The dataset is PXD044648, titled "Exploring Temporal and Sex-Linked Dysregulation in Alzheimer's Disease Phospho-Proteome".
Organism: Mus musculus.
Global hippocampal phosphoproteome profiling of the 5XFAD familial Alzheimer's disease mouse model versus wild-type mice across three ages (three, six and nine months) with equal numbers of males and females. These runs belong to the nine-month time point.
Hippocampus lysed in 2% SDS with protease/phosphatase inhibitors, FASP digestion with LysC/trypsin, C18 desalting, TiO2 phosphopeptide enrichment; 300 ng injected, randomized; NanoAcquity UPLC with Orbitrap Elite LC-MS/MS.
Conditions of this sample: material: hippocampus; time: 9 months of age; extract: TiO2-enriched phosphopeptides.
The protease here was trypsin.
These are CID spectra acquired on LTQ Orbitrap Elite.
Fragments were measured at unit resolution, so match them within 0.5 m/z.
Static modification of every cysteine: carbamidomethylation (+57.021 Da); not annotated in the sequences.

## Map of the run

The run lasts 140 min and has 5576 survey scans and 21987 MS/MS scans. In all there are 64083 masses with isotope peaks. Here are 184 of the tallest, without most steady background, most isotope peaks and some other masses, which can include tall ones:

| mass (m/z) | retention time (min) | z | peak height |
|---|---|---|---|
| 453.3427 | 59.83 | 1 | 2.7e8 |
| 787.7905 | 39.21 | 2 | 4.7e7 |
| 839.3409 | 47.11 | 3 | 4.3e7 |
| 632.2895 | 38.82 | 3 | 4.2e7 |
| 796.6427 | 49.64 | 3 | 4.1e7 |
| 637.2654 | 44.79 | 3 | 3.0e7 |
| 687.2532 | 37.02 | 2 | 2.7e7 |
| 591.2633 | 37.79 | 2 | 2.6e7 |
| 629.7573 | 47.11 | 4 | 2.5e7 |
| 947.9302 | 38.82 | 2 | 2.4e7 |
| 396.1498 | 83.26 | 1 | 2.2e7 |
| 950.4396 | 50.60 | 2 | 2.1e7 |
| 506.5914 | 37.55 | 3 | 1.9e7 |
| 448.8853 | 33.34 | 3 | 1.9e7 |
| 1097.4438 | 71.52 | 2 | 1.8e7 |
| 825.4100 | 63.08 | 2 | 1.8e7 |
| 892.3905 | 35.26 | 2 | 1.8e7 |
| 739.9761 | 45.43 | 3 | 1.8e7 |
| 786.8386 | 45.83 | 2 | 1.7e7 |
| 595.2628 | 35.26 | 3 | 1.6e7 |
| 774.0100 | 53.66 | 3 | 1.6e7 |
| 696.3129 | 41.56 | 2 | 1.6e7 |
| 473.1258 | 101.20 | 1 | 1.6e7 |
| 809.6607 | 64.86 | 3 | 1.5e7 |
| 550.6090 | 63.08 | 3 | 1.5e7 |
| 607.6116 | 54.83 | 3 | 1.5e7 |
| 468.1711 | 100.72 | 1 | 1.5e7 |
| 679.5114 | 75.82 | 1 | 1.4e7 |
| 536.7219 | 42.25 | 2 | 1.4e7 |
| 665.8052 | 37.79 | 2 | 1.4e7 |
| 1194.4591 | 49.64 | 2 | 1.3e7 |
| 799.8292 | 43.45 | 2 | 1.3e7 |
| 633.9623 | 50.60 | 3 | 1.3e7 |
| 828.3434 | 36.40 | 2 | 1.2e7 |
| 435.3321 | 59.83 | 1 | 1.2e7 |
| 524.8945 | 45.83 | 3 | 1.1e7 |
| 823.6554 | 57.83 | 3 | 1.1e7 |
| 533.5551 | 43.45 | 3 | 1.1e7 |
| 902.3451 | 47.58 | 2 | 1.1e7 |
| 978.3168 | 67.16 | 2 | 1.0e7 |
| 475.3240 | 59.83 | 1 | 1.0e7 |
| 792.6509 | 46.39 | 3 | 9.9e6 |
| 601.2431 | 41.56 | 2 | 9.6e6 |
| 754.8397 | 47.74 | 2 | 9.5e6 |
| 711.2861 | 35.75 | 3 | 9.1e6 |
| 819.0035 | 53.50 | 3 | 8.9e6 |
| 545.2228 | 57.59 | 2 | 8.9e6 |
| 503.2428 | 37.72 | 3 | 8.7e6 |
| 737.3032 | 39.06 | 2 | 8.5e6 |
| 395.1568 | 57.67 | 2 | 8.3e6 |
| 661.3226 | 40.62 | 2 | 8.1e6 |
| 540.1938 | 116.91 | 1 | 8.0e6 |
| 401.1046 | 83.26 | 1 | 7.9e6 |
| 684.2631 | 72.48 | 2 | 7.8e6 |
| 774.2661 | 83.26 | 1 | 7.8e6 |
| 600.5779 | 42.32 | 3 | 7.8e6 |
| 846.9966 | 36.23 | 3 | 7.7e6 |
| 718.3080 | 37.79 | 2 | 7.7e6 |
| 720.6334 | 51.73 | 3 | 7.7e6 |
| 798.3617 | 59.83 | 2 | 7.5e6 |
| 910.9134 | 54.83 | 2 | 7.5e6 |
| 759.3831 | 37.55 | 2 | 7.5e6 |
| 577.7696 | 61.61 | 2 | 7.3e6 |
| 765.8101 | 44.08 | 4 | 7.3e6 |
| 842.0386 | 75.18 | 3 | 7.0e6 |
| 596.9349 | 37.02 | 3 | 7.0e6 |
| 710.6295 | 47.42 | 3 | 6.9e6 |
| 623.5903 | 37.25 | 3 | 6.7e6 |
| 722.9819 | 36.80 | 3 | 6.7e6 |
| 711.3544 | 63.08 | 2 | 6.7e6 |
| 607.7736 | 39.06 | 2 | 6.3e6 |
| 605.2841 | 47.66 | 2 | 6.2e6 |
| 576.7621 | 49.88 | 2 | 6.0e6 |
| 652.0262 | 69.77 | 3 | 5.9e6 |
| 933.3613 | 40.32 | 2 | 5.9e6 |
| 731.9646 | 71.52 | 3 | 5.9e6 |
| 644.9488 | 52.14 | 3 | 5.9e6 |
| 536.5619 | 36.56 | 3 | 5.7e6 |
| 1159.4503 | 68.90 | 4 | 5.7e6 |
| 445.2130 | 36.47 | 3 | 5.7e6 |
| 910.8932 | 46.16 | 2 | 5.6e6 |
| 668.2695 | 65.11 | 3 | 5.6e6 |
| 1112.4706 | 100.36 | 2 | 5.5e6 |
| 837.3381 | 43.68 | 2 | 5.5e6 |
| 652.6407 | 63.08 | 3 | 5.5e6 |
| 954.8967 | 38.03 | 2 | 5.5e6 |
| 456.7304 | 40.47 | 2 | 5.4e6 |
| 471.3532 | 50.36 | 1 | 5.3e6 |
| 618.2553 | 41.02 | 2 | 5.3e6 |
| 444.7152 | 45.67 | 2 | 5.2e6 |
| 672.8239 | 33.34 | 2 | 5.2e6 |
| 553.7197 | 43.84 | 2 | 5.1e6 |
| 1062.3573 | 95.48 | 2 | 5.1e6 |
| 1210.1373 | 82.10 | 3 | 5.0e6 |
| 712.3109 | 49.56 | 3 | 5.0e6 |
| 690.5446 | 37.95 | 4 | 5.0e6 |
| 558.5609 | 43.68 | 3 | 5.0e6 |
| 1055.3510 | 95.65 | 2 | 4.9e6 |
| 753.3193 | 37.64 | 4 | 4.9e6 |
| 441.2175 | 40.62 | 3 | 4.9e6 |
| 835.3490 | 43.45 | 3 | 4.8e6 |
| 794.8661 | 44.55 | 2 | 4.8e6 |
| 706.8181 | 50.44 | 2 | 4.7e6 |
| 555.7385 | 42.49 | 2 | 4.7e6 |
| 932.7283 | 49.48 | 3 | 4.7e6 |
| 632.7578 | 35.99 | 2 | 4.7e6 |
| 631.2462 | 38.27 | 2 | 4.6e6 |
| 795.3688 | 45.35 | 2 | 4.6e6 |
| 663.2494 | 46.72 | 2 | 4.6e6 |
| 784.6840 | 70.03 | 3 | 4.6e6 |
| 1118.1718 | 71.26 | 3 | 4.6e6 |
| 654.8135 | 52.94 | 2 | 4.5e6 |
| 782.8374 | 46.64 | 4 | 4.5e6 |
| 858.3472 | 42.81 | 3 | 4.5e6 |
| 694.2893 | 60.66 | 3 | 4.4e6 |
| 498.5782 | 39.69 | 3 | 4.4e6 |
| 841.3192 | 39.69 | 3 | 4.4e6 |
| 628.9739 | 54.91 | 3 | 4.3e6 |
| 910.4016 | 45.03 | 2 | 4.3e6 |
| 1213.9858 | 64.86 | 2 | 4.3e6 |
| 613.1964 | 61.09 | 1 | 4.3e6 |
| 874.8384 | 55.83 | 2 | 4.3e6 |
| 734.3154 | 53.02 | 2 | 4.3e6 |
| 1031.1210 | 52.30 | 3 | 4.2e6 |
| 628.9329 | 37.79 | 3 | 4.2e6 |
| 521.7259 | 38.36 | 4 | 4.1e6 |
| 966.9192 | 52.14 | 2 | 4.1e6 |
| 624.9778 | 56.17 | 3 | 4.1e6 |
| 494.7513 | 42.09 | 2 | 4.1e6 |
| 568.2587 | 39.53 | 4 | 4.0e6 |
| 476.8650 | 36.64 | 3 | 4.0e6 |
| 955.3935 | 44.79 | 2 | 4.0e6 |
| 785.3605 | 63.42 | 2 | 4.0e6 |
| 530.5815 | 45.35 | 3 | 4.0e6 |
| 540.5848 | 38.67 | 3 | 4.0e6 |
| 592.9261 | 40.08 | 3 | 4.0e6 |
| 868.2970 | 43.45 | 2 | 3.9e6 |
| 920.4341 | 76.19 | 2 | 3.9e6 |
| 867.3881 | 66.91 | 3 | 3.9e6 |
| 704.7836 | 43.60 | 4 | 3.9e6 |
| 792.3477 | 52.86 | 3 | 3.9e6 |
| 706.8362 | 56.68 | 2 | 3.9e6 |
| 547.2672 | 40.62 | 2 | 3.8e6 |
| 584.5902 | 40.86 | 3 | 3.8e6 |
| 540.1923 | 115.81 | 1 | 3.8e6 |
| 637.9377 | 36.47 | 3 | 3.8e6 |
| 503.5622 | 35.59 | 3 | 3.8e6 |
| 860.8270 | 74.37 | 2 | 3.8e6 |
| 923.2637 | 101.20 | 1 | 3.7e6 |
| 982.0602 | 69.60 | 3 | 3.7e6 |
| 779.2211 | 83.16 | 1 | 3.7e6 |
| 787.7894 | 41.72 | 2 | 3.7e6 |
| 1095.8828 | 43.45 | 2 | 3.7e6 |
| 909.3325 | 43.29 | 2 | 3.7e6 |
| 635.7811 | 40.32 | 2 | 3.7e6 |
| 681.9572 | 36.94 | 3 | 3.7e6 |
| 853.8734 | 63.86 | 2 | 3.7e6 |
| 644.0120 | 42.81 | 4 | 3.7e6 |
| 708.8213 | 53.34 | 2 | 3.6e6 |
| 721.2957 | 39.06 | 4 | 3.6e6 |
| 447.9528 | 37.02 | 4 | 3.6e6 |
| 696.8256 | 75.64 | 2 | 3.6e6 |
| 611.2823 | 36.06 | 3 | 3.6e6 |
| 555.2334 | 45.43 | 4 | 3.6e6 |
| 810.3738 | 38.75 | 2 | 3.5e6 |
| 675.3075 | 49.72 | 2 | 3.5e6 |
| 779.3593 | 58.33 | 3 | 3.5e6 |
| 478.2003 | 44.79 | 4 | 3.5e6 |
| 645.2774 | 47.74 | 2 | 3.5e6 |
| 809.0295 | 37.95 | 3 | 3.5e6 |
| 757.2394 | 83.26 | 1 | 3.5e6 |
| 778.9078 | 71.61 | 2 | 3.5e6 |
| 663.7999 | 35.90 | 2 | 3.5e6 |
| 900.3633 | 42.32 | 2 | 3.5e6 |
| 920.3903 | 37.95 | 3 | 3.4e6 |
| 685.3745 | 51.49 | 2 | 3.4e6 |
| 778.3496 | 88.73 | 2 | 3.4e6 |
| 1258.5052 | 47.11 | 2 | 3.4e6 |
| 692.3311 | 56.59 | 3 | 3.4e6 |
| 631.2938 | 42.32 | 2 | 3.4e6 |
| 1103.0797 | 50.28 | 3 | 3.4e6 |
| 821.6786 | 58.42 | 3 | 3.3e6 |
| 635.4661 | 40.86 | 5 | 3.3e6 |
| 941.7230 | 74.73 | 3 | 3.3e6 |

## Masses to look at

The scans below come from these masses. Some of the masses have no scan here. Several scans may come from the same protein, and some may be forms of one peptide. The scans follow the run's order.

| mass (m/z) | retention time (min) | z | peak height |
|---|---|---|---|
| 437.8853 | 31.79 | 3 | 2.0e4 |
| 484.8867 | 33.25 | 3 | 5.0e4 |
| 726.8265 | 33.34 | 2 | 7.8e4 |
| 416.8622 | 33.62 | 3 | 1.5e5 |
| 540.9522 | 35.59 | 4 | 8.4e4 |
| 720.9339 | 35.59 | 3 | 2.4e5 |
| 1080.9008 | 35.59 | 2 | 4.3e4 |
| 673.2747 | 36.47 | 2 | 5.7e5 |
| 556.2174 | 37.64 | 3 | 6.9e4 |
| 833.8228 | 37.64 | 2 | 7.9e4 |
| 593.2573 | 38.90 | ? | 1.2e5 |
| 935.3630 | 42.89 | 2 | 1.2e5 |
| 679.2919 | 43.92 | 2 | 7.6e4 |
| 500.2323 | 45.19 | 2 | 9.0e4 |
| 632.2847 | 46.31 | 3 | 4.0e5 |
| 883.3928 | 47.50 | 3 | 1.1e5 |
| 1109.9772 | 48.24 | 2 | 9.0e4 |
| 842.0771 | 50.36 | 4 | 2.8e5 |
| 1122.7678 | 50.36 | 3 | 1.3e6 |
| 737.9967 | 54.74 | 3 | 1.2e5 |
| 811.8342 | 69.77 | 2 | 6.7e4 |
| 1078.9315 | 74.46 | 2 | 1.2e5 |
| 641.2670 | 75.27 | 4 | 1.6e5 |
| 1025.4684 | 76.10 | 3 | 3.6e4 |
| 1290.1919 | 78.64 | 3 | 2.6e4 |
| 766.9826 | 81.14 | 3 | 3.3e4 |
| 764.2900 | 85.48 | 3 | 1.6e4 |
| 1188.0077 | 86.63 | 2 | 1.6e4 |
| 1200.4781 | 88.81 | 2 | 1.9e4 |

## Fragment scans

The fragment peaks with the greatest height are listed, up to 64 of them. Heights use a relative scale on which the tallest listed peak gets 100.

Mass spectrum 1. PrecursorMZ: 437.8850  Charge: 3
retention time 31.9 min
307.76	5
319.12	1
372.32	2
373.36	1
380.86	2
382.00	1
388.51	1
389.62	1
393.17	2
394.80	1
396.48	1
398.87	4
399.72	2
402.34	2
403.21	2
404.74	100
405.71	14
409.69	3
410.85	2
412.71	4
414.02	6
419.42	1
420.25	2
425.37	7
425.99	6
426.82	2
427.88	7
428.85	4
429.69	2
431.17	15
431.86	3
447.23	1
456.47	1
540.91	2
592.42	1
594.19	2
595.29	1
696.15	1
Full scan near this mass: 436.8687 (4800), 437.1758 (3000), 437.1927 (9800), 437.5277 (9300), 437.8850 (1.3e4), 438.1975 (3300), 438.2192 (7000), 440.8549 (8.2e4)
Labelled peaks: 307.76 y5 2+
Proposed peptide: QYM[Oxidation]QMLPKEK
Assignment confidence: 0.40
Alternative assignments: QYMQM[Oxidation]LPKEK - 0.40; none of these - 0.20
The site of the modification is ambiguous.
Protein: Testin (Tes, P47226), if the peptide is right

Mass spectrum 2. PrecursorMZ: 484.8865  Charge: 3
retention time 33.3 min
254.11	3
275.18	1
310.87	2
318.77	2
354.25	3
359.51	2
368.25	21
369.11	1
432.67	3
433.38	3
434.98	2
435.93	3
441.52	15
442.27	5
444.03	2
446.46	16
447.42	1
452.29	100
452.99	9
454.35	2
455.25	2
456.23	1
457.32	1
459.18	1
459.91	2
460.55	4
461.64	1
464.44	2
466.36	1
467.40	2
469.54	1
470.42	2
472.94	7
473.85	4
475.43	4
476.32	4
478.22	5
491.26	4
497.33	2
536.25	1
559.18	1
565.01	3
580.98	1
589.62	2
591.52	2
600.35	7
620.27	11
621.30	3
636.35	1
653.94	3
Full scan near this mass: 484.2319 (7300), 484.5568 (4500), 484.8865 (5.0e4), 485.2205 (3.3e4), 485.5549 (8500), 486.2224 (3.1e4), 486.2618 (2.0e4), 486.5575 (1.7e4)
Labelled peaks: 452.29 prec-H3PO4 3+, 620.27 y5, 491.26 y4, 621.30 y5 M+1, 254.11 b2, 432.67 b8-H3PO4 2+, 354.25 a3, 653.94 b11 2+
Proposed peptide: RPQANS[Phospho]VESEQK
Assignment confidence: 0.99
Protein: Serine/threonine-protein kinase MARK1 (Mark1, Q8VHJ5)

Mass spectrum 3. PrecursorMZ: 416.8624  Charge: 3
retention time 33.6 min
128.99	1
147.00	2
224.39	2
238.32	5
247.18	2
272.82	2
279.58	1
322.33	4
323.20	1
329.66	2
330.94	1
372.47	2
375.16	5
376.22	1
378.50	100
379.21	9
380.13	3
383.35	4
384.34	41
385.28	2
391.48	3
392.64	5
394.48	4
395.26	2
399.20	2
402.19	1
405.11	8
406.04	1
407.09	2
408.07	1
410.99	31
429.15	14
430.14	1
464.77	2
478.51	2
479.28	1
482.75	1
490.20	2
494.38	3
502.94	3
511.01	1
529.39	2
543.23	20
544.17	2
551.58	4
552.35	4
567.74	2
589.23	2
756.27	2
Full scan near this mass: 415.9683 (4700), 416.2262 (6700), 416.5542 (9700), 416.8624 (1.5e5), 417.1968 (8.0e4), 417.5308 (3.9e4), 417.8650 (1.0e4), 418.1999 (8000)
Labelled peaks: 378.50 y6 2+, 384.34 prec-H3PO4 3+, 410.99 prec-H2O 3+, 429.15 b7-NH3 2+ or b7-H2O 2+, 375.16 y3, 502.94 b9-H3PO4 2+, 589.23 y5, 376.22 y3 M+1
Proposed peptide: QRAHS[Phospho]VDVEK
Assignment confidence: 0.95
Protein: Centriole, cilia and spindle-associated protein (Ccsap, Q8QZT2)

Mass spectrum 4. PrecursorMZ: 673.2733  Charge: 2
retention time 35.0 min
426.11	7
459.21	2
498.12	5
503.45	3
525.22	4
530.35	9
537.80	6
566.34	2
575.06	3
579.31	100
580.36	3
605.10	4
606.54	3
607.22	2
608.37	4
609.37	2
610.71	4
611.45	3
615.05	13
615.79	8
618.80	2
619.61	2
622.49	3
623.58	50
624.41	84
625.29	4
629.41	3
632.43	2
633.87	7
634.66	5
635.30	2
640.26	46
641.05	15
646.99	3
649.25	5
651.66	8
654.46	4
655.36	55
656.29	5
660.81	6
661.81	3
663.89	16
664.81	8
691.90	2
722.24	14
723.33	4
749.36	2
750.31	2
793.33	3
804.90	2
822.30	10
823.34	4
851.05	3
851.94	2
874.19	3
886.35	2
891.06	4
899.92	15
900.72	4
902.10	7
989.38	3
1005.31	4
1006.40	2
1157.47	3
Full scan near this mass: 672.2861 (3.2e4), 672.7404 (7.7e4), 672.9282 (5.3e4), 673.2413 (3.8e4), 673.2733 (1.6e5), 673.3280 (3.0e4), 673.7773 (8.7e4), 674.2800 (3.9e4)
Labelled peaks: 579.31 y10 2+, 624.41 prec-H3PO4 2+, 822.30 y7, 530.35 y10-H3PO4 2+, 426.11 b5-H3PO4, 498.12 y4, 823.34 y7 M+1, 989.38 y8, 1157.47 y10, 622.49 b7-H3PO4, 750.31 b8-H3PO4
Proposed peptide: STPAS[Phospho]PVQS[Phospho]PSK
Assignment confidence: 0.80
Alternative assignments: STPAS[Phospho]PVQSPS[Phospho]K - 0.15
The site of the modification is ambiguous.
Protein: Beta-adducin (Add2, Q9QYB8)

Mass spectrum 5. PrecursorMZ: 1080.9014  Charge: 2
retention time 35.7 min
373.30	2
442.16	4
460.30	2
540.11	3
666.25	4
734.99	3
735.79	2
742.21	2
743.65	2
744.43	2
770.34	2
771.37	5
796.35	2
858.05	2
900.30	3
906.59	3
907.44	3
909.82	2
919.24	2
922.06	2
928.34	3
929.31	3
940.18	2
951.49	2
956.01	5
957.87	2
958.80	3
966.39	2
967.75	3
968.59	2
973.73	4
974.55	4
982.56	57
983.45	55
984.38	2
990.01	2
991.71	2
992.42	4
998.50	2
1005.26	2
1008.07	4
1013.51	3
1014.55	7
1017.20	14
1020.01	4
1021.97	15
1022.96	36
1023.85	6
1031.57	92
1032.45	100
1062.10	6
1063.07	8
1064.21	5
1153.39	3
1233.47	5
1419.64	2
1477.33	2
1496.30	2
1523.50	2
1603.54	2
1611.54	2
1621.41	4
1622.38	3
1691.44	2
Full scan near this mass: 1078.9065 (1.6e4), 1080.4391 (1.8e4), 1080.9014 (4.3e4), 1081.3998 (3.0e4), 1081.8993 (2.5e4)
Labelled peaks: 1031.57 prec-H3PO4 2+, 1233.47 b9, 956.01 y15 2+, 666.25 b5, 442.16 y4-H3PO4, 1621.41 b13, 928.34 y8, 540.11 y4, 958.80 b16-H3PO4 2+, 1622.38 b13 M+1, 951.49 b7, 1523.50 b13-H3PO4, 1603.54 b13-H2O, 742.21 y6
Proposed peptide: LHHYDERS[Phospho]DGESDS[Phospho]PEK
Assignment confidence: 0.90
Protein: Amyloid-beta A4 precursor protein-binding family A member 1 (Apba1, B2RUJ5)

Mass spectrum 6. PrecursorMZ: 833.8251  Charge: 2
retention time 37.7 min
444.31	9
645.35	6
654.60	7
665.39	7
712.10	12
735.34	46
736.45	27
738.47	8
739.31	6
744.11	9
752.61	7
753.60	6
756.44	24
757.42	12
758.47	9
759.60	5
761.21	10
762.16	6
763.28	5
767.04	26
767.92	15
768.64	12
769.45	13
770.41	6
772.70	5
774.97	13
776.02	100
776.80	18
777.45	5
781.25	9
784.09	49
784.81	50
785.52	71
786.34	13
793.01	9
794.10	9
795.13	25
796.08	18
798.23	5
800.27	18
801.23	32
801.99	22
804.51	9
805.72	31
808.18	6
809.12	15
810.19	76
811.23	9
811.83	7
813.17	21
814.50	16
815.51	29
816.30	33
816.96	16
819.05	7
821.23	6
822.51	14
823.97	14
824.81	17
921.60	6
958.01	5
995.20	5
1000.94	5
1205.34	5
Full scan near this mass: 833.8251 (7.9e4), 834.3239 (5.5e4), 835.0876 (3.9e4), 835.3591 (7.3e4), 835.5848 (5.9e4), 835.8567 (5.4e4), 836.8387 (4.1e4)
Labelled peaks: 784.81 prec-H3PO4 2+, 756.44 y8, 813.17 b7-H3PO4, 824.81 prec-H2O 2+, 757.42 y8 M+1, 712.10 y13 2+ or b14-H3PO4 2+, 744.11 b6, 444.31 y4, 738.47 y8-H2O, 1205.34 b11-H2O
Proposed peptide: DEDHCSS[Phospho]PGGTPISK
Assignment confidence: 0.85
Alternative assignments: DEDHCS[Phospho]SPGGTPISK - 0.10
The site of the modification is ambiguous.
Protein: E3 ubiquitin-protein ligase HERC2 (Herc2, Q4U2R1)

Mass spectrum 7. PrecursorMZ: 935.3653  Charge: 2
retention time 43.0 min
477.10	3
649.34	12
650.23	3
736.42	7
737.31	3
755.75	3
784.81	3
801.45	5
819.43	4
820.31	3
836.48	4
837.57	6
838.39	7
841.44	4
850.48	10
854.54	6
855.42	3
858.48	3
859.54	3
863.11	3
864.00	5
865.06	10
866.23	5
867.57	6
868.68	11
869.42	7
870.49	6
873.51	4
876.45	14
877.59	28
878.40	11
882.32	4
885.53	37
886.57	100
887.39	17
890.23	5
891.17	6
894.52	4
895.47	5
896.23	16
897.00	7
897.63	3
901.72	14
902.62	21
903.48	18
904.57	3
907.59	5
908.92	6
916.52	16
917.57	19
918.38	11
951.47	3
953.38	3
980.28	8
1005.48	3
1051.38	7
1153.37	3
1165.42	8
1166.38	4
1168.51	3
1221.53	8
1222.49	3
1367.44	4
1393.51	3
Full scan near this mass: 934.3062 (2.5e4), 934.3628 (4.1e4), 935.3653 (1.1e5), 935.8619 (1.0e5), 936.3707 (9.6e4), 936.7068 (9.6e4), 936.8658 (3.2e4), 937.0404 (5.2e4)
Labelled peaks: 886.57 prec-H3PO4 2+, 649.34 y5, 850.48 y15 2+, 1221.53 b12, 1165.42 y10, 980.28 y8, 1051.38 y9, 819.43 b8, 1367.44 y12, 882.32 y8-H3PO4, 1166.38 y10 M+1, 1005.48 b10, 1222.49 b12 M+1, 1393.51 b14, 477.10 y3, 650.23 y5 M+1, 820.31 b8 M+1, 953.38 y9-H3PO4, 1168.51 y11-H3PO4
Proposed peptide: GLGQM[Oxidation]TTNADTDGDS[Phospho]YK
Assignment confidence: 0.98
Protein: Beta-adducin (Add2, Q9QYB8)

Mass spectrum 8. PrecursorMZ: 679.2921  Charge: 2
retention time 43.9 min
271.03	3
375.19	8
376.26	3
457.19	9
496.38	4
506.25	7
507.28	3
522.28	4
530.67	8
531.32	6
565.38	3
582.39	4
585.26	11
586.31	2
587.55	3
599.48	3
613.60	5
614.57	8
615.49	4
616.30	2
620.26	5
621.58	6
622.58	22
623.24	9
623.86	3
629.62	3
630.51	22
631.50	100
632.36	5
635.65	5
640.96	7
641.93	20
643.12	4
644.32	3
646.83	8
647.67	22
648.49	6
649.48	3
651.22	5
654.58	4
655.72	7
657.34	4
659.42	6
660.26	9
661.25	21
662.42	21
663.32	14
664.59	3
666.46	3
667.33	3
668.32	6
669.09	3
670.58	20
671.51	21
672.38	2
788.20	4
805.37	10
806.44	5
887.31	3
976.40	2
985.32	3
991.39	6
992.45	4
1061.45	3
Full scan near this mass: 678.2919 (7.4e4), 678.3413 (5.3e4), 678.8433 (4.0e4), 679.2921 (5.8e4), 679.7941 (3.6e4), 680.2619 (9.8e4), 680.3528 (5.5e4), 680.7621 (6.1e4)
Labelled peaks: nothing assigned
Proposed peptide: no peptide assigned

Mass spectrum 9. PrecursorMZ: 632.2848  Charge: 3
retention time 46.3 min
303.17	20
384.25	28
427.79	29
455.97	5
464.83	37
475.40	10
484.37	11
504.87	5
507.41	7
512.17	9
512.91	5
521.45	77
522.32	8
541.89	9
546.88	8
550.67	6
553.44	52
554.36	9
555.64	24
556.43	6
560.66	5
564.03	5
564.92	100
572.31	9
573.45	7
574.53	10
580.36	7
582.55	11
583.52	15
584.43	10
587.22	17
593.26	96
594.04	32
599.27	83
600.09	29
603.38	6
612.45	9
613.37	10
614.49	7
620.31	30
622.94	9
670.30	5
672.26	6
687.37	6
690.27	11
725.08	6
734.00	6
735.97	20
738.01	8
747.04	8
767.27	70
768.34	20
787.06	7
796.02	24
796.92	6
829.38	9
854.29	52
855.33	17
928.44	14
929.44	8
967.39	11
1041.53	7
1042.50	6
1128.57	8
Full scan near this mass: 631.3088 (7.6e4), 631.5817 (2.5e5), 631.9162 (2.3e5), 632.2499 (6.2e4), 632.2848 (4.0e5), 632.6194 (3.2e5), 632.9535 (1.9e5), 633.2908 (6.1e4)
Labelled peaks: 564.92 b10 2+, 599.27 prec-H3PO4 3+, 521.45 b9 2+, 767.27 y7, 854.29 y8, 464.83 b8 2+, 427.79 y8 2+, 384.25 y7 2+, 768.34 y7 M+1, 855.33 y8 M+1, 928.44 b8, 967.39 y9, 690.27 b13-H2O 2+, 484.37 y9 2+, 475.40 y9-H2O 2+, 613.37 b11 2+, 829.38 b7, 572.31 y6-H3PO4, 929.44 b8 M+1, 1128.57 b10, 1041.53 b9, 1042.50 b9 M+1, 734.00 b14-H3PO4 2+, 670.30 y6
Proposed peptide: SPERTEEVLSPDGS[Phospho]PSK
Assignment confidence: 0.90
Alternative assignments: SPERTEEVLSPDGSPS[Phospho]K - 0.05
The site of the modification is ambiguous.
Protein: Gamma-adducin (Add3, Q9QYB5)

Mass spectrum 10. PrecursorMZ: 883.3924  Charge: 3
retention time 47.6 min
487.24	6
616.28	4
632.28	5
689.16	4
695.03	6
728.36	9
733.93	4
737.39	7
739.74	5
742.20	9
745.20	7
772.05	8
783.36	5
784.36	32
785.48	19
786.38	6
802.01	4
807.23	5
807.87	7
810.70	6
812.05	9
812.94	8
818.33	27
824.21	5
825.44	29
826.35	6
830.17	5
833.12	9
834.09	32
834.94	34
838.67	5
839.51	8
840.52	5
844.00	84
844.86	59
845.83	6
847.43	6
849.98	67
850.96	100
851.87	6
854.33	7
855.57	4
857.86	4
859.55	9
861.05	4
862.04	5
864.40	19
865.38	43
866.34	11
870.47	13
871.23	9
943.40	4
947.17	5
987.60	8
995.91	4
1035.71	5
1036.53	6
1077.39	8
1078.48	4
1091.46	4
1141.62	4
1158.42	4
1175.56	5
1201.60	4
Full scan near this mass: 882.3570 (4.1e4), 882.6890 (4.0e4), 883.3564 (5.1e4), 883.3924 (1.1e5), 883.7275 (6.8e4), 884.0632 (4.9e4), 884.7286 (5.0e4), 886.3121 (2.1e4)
Labelled peaks: nothing assigned
Proposed peptide: no reliable match

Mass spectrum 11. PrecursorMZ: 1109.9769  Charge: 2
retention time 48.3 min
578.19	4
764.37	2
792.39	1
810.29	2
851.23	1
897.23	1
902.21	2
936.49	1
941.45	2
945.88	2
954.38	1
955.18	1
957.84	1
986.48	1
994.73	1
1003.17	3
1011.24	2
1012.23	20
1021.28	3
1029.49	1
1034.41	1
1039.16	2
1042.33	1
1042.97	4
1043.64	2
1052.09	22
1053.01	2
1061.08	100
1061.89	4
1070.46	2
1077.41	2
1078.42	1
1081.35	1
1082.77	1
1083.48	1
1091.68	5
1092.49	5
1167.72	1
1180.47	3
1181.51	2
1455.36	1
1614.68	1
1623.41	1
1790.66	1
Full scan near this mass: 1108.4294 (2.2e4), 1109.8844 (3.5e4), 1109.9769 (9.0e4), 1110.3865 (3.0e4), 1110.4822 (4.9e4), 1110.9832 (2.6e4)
Labelled peaks: 1061.08 prec-H3PO4 2+, 1021.28 b10-H2O, 1180.47 y11, 941.45 b10-H3PO4, 810.29 y7, 1181.51 y11 M+1, 1790.66 b18-H3PO4
Proposed peptide: TESVTSGPLS[Phospho]PEGSPSKS[Phospho]PSK
Assignment confidence: 0.60
Alternative assignments: TESVTSGPLS[Phospho]PEGSPS[Phospho]KSPSK - 0.10; TESVTSGPLS[Phospho]PEGSPSKSPS[Phospho]K - 0.10; TESVTS[Phospho]GPLSPEGSPSKS[Phospho]PSK - 0.10; none of these - 0.10
The site of the modification is ambiguous.
Protein: Beta-adducin (Add2, Q9QYB8)

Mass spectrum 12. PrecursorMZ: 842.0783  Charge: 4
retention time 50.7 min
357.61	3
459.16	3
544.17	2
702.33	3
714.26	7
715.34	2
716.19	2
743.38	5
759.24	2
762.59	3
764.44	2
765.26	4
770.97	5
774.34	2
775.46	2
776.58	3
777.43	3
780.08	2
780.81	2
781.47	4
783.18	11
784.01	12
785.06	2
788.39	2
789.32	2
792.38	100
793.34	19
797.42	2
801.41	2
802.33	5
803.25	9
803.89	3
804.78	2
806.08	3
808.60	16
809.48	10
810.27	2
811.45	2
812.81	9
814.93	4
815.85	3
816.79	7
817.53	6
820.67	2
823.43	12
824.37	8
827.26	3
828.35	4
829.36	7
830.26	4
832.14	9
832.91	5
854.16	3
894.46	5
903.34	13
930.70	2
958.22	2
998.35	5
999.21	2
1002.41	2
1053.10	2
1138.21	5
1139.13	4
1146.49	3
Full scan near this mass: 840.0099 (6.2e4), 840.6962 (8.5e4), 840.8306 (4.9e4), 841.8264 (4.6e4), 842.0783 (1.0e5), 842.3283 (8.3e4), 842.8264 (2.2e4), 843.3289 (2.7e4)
Labelled peaks: 903.34 y16 2+ or b17-H2O 2+, 714.26 y7, 829.36 y8, 830.26 y8 M+1, 459.16 y4, 1146.49 y20 2+, 715.34 y7 M+1, 759.24 b8
Proposed peptide: ELVGDTGSQEGDNEQPS[Phospho]GS[Phospho]ETEEDPSASPQK via the M+1 peak
Assignment confidence: 0.40
Alternative assignments: ELVGDTGSQEGDNEQPSGS[Phospho]ET[Phospho]EEDPSASPQK via the M+1 peak - 0.25; ELVGDTGSQEGDNEQPS[Phospho]GSET[Phospho]EEDPSASPQK via the M+1 peak - 0.15; none of these - 0.20
The site of the modification is ambiguous.
Protein: Small integral membrane protein 13 (Smim13, E9Q942)

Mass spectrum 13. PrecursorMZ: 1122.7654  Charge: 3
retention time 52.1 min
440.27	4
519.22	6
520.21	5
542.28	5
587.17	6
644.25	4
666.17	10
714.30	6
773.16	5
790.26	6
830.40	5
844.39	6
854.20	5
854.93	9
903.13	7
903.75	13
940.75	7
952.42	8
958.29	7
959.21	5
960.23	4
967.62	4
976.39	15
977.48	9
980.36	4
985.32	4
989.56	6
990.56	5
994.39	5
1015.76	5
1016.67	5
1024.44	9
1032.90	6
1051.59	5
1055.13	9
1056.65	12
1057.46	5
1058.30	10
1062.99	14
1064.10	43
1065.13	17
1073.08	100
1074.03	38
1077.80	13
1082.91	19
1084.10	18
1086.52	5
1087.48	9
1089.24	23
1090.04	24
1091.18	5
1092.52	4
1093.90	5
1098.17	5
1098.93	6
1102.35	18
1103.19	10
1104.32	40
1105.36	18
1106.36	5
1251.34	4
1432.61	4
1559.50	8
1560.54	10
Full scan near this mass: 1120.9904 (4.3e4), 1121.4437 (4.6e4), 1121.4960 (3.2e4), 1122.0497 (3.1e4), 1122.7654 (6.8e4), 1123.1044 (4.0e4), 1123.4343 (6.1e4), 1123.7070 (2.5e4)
Labelled peaks: 1073.08 b11, 1074.03 b11 M+1, 1090.04 prec-H3PO4 3+, 1089.24 y19 2+, 903.75 y16 2+ or b17-H2O 2+, 1560.54 b15, 1087.48 y10, 854.93 y15 2+, 714.30 y7, 854.20 y16-H3PO4 2+, 967.62 y17 2+, 1432.61 b14, 1251.34 y11-NH3
Proposed peptide: ELVGDTGSQEGDN[Deamidated]EQPS[Phospho]GSET[Phospho]EEDPSASPQK via the M+1 peak
Assignment confidence: 0.20
Alternative assignments: ELVGDTGSQEGDNEQPS[Phospho]GS[Phospho]ETEEDPSASPQK via the M+2 peak - 0.15; ELVGDTGSQEGDNEQPS[Phospho]GSET[Phospho]EEDPSASPQK via the M+2 peak - 0.05; none of these - 0.60
Protein: Small integral membrane protein 13 (Smim13, E9Q942), if the peptide is right

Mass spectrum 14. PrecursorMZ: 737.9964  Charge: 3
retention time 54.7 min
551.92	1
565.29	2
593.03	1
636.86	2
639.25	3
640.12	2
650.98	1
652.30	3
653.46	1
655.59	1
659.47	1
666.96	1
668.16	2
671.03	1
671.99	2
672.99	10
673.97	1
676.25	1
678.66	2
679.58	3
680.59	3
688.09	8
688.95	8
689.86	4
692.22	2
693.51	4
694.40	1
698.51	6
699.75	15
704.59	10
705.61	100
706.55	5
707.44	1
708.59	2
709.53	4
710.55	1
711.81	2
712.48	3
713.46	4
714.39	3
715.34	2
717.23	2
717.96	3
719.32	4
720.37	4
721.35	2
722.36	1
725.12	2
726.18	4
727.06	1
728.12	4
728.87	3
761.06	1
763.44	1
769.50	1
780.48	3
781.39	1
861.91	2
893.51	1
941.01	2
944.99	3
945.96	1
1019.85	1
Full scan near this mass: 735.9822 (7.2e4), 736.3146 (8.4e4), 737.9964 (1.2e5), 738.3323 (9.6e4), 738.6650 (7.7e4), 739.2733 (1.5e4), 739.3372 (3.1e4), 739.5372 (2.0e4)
Labelled peaks: 705.61 prec-H3PO4 3+, 780.48 y7, 944.99 y17 2+, 652.30 y6, 781.39 y7 M+1, 653.46 y6 M+1
Proposed peptide: S[Phospho]RPSS[Phospho]DLNNSTLQSPAHLK
Assignment confidence: 0.30
Alternative assignments: S[Phospho]RPS[Phospho]SDLNNSTLQSPAHLK - 0.30; SRPS[Phospho]S[Phospho]DLNNSTLQSPAHLK - 0.15; none of these - 0.25
The site of the modification is ambiguous.
Protein: Serine/threonine-protein kinase MARK1 (Mark1, Q8VHJ5), if the peptide is right

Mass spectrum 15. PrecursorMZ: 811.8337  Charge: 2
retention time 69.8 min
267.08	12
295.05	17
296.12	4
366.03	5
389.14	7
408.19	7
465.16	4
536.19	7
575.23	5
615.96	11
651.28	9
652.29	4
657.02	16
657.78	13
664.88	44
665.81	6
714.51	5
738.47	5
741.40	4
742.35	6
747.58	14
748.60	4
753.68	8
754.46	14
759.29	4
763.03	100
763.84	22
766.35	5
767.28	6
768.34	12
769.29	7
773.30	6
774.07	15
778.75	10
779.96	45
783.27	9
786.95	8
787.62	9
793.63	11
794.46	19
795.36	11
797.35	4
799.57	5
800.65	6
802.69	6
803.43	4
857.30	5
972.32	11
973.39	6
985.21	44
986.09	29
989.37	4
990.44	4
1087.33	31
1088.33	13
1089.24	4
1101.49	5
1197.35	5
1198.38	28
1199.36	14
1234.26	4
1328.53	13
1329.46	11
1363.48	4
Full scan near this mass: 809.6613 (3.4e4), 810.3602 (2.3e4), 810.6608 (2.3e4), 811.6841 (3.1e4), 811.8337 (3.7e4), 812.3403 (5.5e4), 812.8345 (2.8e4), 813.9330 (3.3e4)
Labelled peaks: 763.03 prec-H3PO4 2+, 664.88 y11 2+, 1087.33 y9, 1198.38 y10-NH3, 295.05 b2, 1199.36 y10-NH3 M+1, 1328.53 y11, 267.08 a2, 972.32 y8, 1329.46 y11 M+1, 615.96 y11-H3PO4 2+, 651.28 b5, 536.19 b4, 389.14 y3, 408.19 b3, 742.35 y6, 973.39 y8 M+1, 575.23 y5, 766.35 b6, 857.30 y7, 1197.35 y10-H2O, 1234.26 b10, 759.29 y7-H3PO4, 989.37 y9-H3PO4, 1363.48 b11, 652.29 b5 M+1
Proposed peptide: FFIQDDDS[Phospho]GEELK
Assignment confidence: 0.99
Protein: Calmodulin-binding transcription activator 2 (Camta2, Q80Y50)

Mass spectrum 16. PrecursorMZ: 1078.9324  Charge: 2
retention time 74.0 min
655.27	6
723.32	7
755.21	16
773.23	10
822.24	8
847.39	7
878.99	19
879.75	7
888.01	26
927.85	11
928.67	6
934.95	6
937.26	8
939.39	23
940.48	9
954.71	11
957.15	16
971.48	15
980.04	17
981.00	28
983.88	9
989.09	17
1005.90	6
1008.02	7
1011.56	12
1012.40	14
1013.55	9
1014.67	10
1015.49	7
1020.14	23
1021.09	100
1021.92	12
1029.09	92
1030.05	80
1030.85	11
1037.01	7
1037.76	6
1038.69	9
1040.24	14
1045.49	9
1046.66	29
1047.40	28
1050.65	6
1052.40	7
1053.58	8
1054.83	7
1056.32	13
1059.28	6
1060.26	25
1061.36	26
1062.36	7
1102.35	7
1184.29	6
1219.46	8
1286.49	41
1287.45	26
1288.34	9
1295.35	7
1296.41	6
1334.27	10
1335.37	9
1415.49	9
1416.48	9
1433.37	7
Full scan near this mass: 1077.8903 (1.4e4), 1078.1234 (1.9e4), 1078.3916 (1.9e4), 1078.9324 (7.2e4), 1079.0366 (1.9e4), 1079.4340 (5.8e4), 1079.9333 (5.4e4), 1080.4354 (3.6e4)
Labelled peaks: 1286.49 y12, 1287.45 y12 M+1, 888.01 y16 2+, 939.39 y9, 971.48 y17 2+, 773.23 b8-H3PO4, 1415.49 y13, 940.48 y9 M+1, 1416.48 y13 M+1, 1050.65 y19 2+, 655.27 y5
Proposed peptide: GASS[Phospho]PDM[Oxidation]EPSYGGGLFDM[Oxidation]VK
Assignment confidence: 0.85
Alternative assignments: GAS[Phospho]SPDM[Oxidation]EPSYGGGLFDM[Oxidation]VK - 0.05
The site of the modification is ambiguous.
Protein: Auxilin (Dnajc6, Q80TZ3)

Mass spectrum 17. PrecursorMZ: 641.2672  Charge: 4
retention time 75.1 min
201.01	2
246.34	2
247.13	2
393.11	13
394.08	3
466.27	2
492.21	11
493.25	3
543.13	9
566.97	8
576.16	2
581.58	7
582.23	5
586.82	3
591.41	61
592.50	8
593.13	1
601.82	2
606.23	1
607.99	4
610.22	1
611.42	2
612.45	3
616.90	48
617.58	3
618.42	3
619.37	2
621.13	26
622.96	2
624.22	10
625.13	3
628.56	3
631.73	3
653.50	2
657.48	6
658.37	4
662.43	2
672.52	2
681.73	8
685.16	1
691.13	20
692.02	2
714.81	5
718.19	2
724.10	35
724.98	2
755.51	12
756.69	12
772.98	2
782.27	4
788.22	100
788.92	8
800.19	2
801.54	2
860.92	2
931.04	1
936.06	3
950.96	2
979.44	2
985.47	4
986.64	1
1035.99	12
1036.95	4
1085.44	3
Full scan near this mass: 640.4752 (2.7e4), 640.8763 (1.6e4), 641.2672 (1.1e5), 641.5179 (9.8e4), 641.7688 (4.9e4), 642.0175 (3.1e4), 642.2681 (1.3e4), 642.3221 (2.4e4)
Labelled peaks: nothing assigned
Proposed peptide: unassigned

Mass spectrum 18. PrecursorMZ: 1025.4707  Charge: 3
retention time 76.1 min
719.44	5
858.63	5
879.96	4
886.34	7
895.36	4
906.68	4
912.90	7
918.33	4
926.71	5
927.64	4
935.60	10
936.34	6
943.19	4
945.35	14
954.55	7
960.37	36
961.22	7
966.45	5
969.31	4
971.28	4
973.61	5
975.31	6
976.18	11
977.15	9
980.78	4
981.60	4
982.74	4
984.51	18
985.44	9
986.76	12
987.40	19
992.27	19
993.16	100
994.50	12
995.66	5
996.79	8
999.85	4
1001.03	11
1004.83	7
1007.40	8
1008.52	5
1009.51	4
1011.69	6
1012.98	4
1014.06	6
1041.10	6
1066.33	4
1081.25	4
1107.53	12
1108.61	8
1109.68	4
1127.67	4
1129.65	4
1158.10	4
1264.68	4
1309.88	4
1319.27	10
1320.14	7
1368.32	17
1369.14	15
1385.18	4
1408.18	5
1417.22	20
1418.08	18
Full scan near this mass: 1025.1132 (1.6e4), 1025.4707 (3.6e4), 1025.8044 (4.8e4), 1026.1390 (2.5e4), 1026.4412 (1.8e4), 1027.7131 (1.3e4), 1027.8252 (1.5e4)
Labelled peaks: 993.16 prec-H3PO4 3+, 1417.22 y25 2+, 987.40 b17 2+, 984.51 y17 2+, 1368.32 y25-H3PO4 2+ or y24 2+, 945.35 y25 3+, 994.50 b9, 1107.53 b10, 935.60 y17-H3PO4 2+ or y16 2+, 1319.27 y23 2+, 1108.61 b10 M+1, 886.34 y8, 995.66 b9 M+1, 858.63 b16-H3PO4 2+, 1129.65 b20-H3PO4 2+, 1158.10 b21-H3PO4 2+, 895.36 b8, 1264.68 b22 2+
Proposed peptide: IKPVTENLVLPS[Phospho]HTGFCQSS[Phospho]GDEALSK
Assignment confidence: 0.40
Alternative assignments: IKPVTENLVLPSHT[Phospho]GFCQSS[Phospho]GDEALSK - 0.20; IKPVTENLVLPS[Phospho]HTGFCQS[Phospho]SGDEALSK - 0.15; IKPVTENLVLPSHT[Phospho]GFCQS[Phospho]SGDEALSK - 0.05; none of these - 0.20
The site of the modification is ambiguous.
Protein: Transcriptional regulator ATRX (Atrx, Q61687), if the peptide is right

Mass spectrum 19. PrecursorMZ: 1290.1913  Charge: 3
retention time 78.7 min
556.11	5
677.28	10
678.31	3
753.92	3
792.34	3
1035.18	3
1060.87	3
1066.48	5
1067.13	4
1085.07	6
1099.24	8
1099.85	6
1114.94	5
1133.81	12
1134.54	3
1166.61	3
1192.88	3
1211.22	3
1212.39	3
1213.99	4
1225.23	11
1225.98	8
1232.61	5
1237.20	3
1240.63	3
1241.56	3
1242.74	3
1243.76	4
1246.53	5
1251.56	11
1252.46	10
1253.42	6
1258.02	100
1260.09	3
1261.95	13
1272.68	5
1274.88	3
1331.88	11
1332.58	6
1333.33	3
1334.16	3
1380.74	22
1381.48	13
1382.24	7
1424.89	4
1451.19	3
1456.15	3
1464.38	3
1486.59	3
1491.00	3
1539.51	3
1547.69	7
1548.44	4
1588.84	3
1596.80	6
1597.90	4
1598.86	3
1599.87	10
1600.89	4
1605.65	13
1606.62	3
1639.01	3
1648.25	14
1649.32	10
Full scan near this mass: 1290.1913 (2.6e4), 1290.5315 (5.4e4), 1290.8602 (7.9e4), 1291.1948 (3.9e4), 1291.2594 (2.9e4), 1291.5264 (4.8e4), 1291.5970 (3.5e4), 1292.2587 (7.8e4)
Labelled peaks: 1258.02 prec-H3PO4 3+, 1380.74 y22 2+, 1648.25 y27 2+, 1331.88 y22-H3PO4 2+ or y21 2+, 677.28 y5, 1599.87 y26 2+, 1099.24 y16 2+ or y27 3+, 1547.69 b27-H3PO4 2+, 1464.38 y23 2+, 792.34 y6, 1260.09 b22 2+, 678.31 y5 M+1, 1211.22 b22-H3PO4 2+
Proposed peptide: [Acetyl]-SEDTVPEAAS[Phospho]PPPSQGQHYFDRFS[Phospho]EDDPEYLR
Assignment confidence: 0.80
Alternative assignments: none of these - 0.20
Protein: Beta-adducin (Add2, Q9QYB8), if the peptide is right

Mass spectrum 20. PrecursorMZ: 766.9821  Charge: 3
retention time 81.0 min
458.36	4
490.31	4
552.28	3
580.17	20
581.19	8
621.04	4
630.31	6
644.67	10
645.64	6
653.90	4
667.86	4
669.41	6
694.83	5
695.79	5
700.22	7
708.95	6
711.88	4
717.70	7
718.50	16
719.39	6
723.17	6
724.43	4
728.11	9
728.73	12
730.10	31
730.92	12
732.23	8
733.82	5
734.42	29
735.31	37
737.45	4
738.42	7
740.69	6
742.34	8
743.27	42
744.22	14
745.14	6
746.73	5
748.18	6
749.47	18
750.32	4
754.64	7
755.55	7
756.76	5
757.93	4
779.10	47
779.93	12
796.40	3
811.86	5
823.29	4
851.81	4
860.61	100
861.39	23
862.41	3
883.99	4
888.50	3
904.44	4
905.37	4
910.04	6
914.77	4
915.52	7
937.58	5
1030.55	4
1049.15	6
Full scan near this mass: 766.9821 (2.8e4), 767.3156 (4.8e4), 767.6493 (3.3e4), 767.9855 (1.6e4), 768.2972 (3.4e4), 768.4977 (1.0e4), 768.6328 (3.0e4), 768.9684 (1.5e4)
Labelled peaks: 860.61 y14 2+, 779.10 y13 2+, 743.27 b6, 730.10 y12 2+ or y13-H3PO4 2+, 734.42 prec-H3PO4 3+, 580.17 b5, 744.22 b6 M+1, 490.31 y4
Proposed peptide: DSDYVYPSLES[Phospho]DEDNPVFK
Assignment confidence: 0.80
Alternative assignments: DSDYVYPS[Phospho]LESDEDNPVFK - 0.10
The site of the modification is ambiguous.
Protein: Lysine-specific demethylase PHF2 (Phf2, Q9WTU0)

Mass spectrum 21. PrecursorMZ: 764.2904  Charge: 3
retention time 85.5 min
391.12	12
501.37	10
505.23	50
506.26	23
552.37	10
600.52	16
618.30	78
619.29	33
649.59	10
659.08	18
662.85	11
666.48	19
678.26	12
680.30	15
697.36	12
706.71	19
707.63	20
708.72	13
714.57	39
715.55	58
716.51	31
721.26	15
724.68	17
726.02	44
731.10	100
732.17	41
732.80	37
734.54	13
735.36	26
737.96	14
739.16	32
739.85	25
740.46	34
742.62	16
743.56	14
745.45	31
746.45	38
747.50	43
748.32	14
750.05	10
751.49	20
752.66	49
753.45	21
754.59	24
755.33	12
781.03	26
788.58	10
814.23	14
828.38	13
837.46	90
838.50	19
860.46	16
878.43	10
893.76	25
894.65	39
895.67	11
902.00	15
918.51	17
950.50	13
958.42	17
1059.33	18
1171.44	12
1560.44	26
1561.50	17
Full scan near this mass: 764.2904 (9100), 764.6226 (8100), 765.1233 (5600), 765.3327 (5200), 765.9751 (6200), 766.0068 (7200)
Labelled peaks: 837.46 b14 2+, 618.30 y5, 505.23 y4, 740.46 y12 2+, 619.29 y5 M+1, 1560.44 b13, 781.03 b13 2+, 893.76 b15 2+, 506.26 y4 M+1, 1059.33 b18 2+, 1561.50 b13 M+1, 860.46 y7, 902.00 b16-H3PO4 2+, 828.38 b14-H2O 2+, 391.12 y3, 697.36 b6, 1171.44 b10
Proposed peptide: DEGS[Phospho]DIDDEDMEELLNDTR
Assignment confidence: 0.99
Protein: ATP-dependent RNA helicase DDX55 (Ddx55, Q6ZPL9)

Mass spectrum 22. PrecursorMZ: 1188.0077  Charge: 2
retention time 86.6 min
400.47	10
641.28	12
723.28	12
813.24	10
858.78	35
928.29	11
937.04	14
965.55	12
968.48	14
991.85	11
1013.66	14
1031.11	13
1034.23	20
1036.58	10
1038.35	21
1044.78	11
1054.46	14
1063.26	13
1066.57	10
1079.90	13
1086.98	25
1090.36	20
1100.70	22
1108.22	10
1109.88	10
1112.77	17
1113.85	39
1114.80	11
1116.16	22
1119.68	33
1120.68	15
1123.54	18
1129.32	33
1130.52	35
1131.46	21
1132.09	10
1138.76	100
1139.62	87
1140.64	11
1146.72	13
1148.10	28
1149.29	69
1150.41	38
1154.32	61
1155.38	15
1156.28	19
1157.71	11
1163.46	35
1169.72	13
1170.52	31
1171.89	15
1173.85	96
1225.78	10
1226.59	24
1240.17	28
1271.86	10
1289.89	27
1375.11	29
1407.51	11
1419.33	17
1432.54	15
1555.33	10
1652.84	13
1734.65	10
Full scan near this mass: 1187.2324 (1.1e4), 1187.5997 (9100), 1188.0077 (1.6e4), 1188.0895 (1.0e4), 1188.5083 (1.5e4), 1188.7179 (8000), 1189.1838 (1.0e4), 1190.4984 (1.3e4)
Labelled peaks: 1138.76 prec-H3PO4 2+, 1149.29 y9, 1150.41 y9 M+1, 1226.59 b12, 968.48 b9, 1652.84 b16, 641.28 b6, 723.28 y5, 1407.51 y12, 1734.65 y15
Proposed peptide: TLQPSNPTEGSNPDTLFQFS[Phospho]D
Assignment confidence: 0.90
Protein: Ribosomal protein S6 kinase alpha-5 (Rps6ka5, Q8C050)

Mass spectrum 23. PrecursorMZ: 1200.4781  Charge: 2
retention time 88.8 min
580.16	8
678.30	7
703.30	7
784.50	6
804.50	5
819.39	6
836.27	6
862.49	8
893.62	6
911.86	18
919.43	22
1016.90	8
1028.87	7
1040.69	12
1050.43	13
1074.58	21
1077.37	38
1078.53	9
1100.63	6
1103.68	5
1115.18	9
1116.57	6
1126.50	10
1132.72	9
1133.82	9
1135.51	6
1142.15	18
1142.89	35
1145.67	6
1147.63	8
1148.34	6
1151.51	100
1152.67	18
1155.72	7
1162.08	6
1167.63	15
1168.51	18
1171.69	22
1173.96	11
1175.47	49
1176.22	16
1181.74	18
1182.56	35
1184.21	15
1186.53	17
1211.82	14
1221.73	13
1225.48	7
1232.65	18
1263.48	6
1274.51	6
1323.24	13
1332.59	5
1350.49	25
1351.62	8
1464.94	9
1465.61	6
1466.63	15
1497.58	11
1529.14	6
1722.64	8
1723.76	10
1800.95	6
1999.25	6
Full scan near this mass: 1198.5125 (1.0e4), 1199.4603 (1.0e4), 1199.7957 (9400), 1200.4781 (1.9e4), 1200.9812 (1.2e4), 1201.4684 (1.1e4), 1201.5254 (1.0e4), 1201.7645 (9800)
Labelled peaks: 1151.51 prec-H3PO4 2+, 1077.37 y11, 1350.49 y13, 919.43 y9 or y18 2+, 1323.24 b11, 1050.43 b9, 1723.76 y17 M+1, 1078.53 y11 M+1, 580.16 b5-H3PO4, 1722.64 y17, 1351.62 y13 M+1, 703.30 y7, 678.30 b5, 1225.48 b11-H3PO4, 1465.61 y14, 1263.48 y12, 1332.59 y13-H2O
Proposed peptide: S[Phospho]FFTDGSLDSWGTSEDADAPSK
Assignment confidence: 0.75
Alternative assignments: SFFT[Phospho]DGSLDSWGTSEDADAPSK - 0.10; none of these - 0.15
The site of the modification is ambiguous.
Protein: Rho GTPase-activating protein 23 (Arhgap23, Q69ZH9)

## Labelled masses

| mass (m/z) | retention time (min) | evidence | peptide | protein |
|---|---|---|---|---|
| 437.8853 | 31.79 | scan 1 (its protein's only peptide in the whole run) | QYM[Oxidation]QMLPKEK (only a guess) | Tes, if the peptide is right (rests on one peptide) |
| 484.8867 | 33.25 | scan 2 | RPQANS[Phospho]VESEQK | Mark1 |
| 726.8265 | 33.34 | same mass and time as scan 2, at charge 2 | RPQANS[Phospho]VESEQK | Mark1 |
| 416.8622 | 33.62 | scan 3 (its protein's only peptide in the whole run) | QRAHS[Phospho]VDVEK | Ccsap (rests on one peptide) |
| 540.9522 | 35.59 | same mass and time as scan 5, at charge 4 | LHHYDERS[Phospho]DGESDS[Phospho]PEK | Apba1 |
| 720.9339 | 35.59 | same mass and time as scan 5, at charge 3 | LHHYDERS[Phospho]DGESDS[Phospho]PEK | Apba1 |
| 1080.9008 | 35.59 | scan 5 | LHHYDERS[Phospho]DGESDS[Phospho]PEK | Apba1 |
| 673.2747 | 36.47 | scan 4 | STPAS[Phospho]PVQS[Phospho]PSK (site uncertain) | Add2 |
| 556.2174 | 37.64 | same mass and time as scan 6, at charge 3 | DEDHCSS[Phospho]PGGTPISK (site uncertain) | Herc2 |
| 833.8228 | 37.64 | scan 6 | DEDHCSS[Phospho]PGGTPISK (site uncertain) | Herc2 |
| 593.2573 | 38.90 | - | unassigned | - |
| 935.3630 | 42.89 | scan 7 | GLGQM[Oxidation]TTNADTDGDS[Phospho]YK | Add2 |
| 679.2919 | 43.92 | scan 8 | unassigned | - |
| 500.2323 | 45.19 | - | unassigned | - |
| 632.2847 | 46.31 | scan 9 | SPERTEEVLSPDGS[Phospho]PSK (site uncertain) | Add3 |
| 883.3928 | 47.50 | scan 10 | unassigned | - |
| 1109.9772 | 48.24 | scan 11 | TESVTSGPLS[Phospho]PEGSPSKS[Phospho]PSK (site uncertain) | Add2 |
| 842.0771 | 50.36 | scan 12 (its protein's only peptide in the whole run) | ELVGDTGSQEGDNEQPS[Phospho]GS[Phospho]ETEEDPSASPQK via the M+1 peak (site uncertain) | Smim13 (rests on one peptide) |
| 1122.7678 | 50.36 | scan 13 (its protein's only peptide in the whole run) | ELVGDTGSQEGDN[Deamidated]EQPS[Phospho]GSET[Phospho]EEDPSASPQK via the M+1 peak (only a guess) | Smim13, if the peptide is right (rests on one peptide) |
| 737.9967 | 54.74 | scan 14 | S[Phospho]RPSS[Phospho]DLNNSTLQSPAHLK (only a guess) | Mark1, if the peptide is right |
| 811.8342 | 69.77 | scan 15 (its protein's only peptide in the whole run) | FFIQDDDS[Phospho]GEELK | Camta2 (rests on one peptide) |
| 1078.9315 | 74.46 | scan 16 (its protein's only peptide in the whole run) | GASS[Phospho]PDM[Oxidation]EPSYGGGLFDM[Oxidation]VK (site uncertain) | Dnajc6 (rests on one peptide) |
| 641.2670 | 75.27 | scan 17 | unassigned | - |
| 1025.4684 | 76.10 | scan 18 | IKPVTENLVLPS[Phospho]HTGFCQSS[Phospho]GDEALSK (only a guess) | Atrx, if the peptide is right |
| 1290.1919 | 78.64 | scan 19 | [Acetyl]-SEDTVPEAAS[Phospho]PPPSQGQHYFDRFS[Phospho]EDDPEYLR (uncertain) | Add2, if the peptide is right |
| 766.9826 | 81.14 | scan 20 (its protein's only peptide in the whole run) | DSDYVYPSLES[Phospho]DEDNPVFK (site uncertain) | Phf2 (rests on one peptide) |
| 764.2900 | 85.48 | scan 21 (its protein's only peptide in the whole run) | DEGS[Phospho]DIDDEDMEELLNDTR | Ddx55 (rests on one peptide) |
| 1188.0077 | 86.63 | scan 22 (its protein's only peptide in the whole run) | TLQPSNPTEGSNPDTLFQFS[Phospho]D | Rps6ka5 (rests on one peptide) |
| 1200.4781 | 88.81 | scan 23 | S[Phospho]FFTDGSLDSWGTSEDADAPSK (site uncertain) | Arhgap23 |

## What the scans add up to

- Scans 4, 7 and 11: 3 peptides of Beta-adducin (Add2, Q9QYB8). These scans cover residues 598-609, 664-680 and 683-703 of its 725 residues. Scan 19 may belong here too.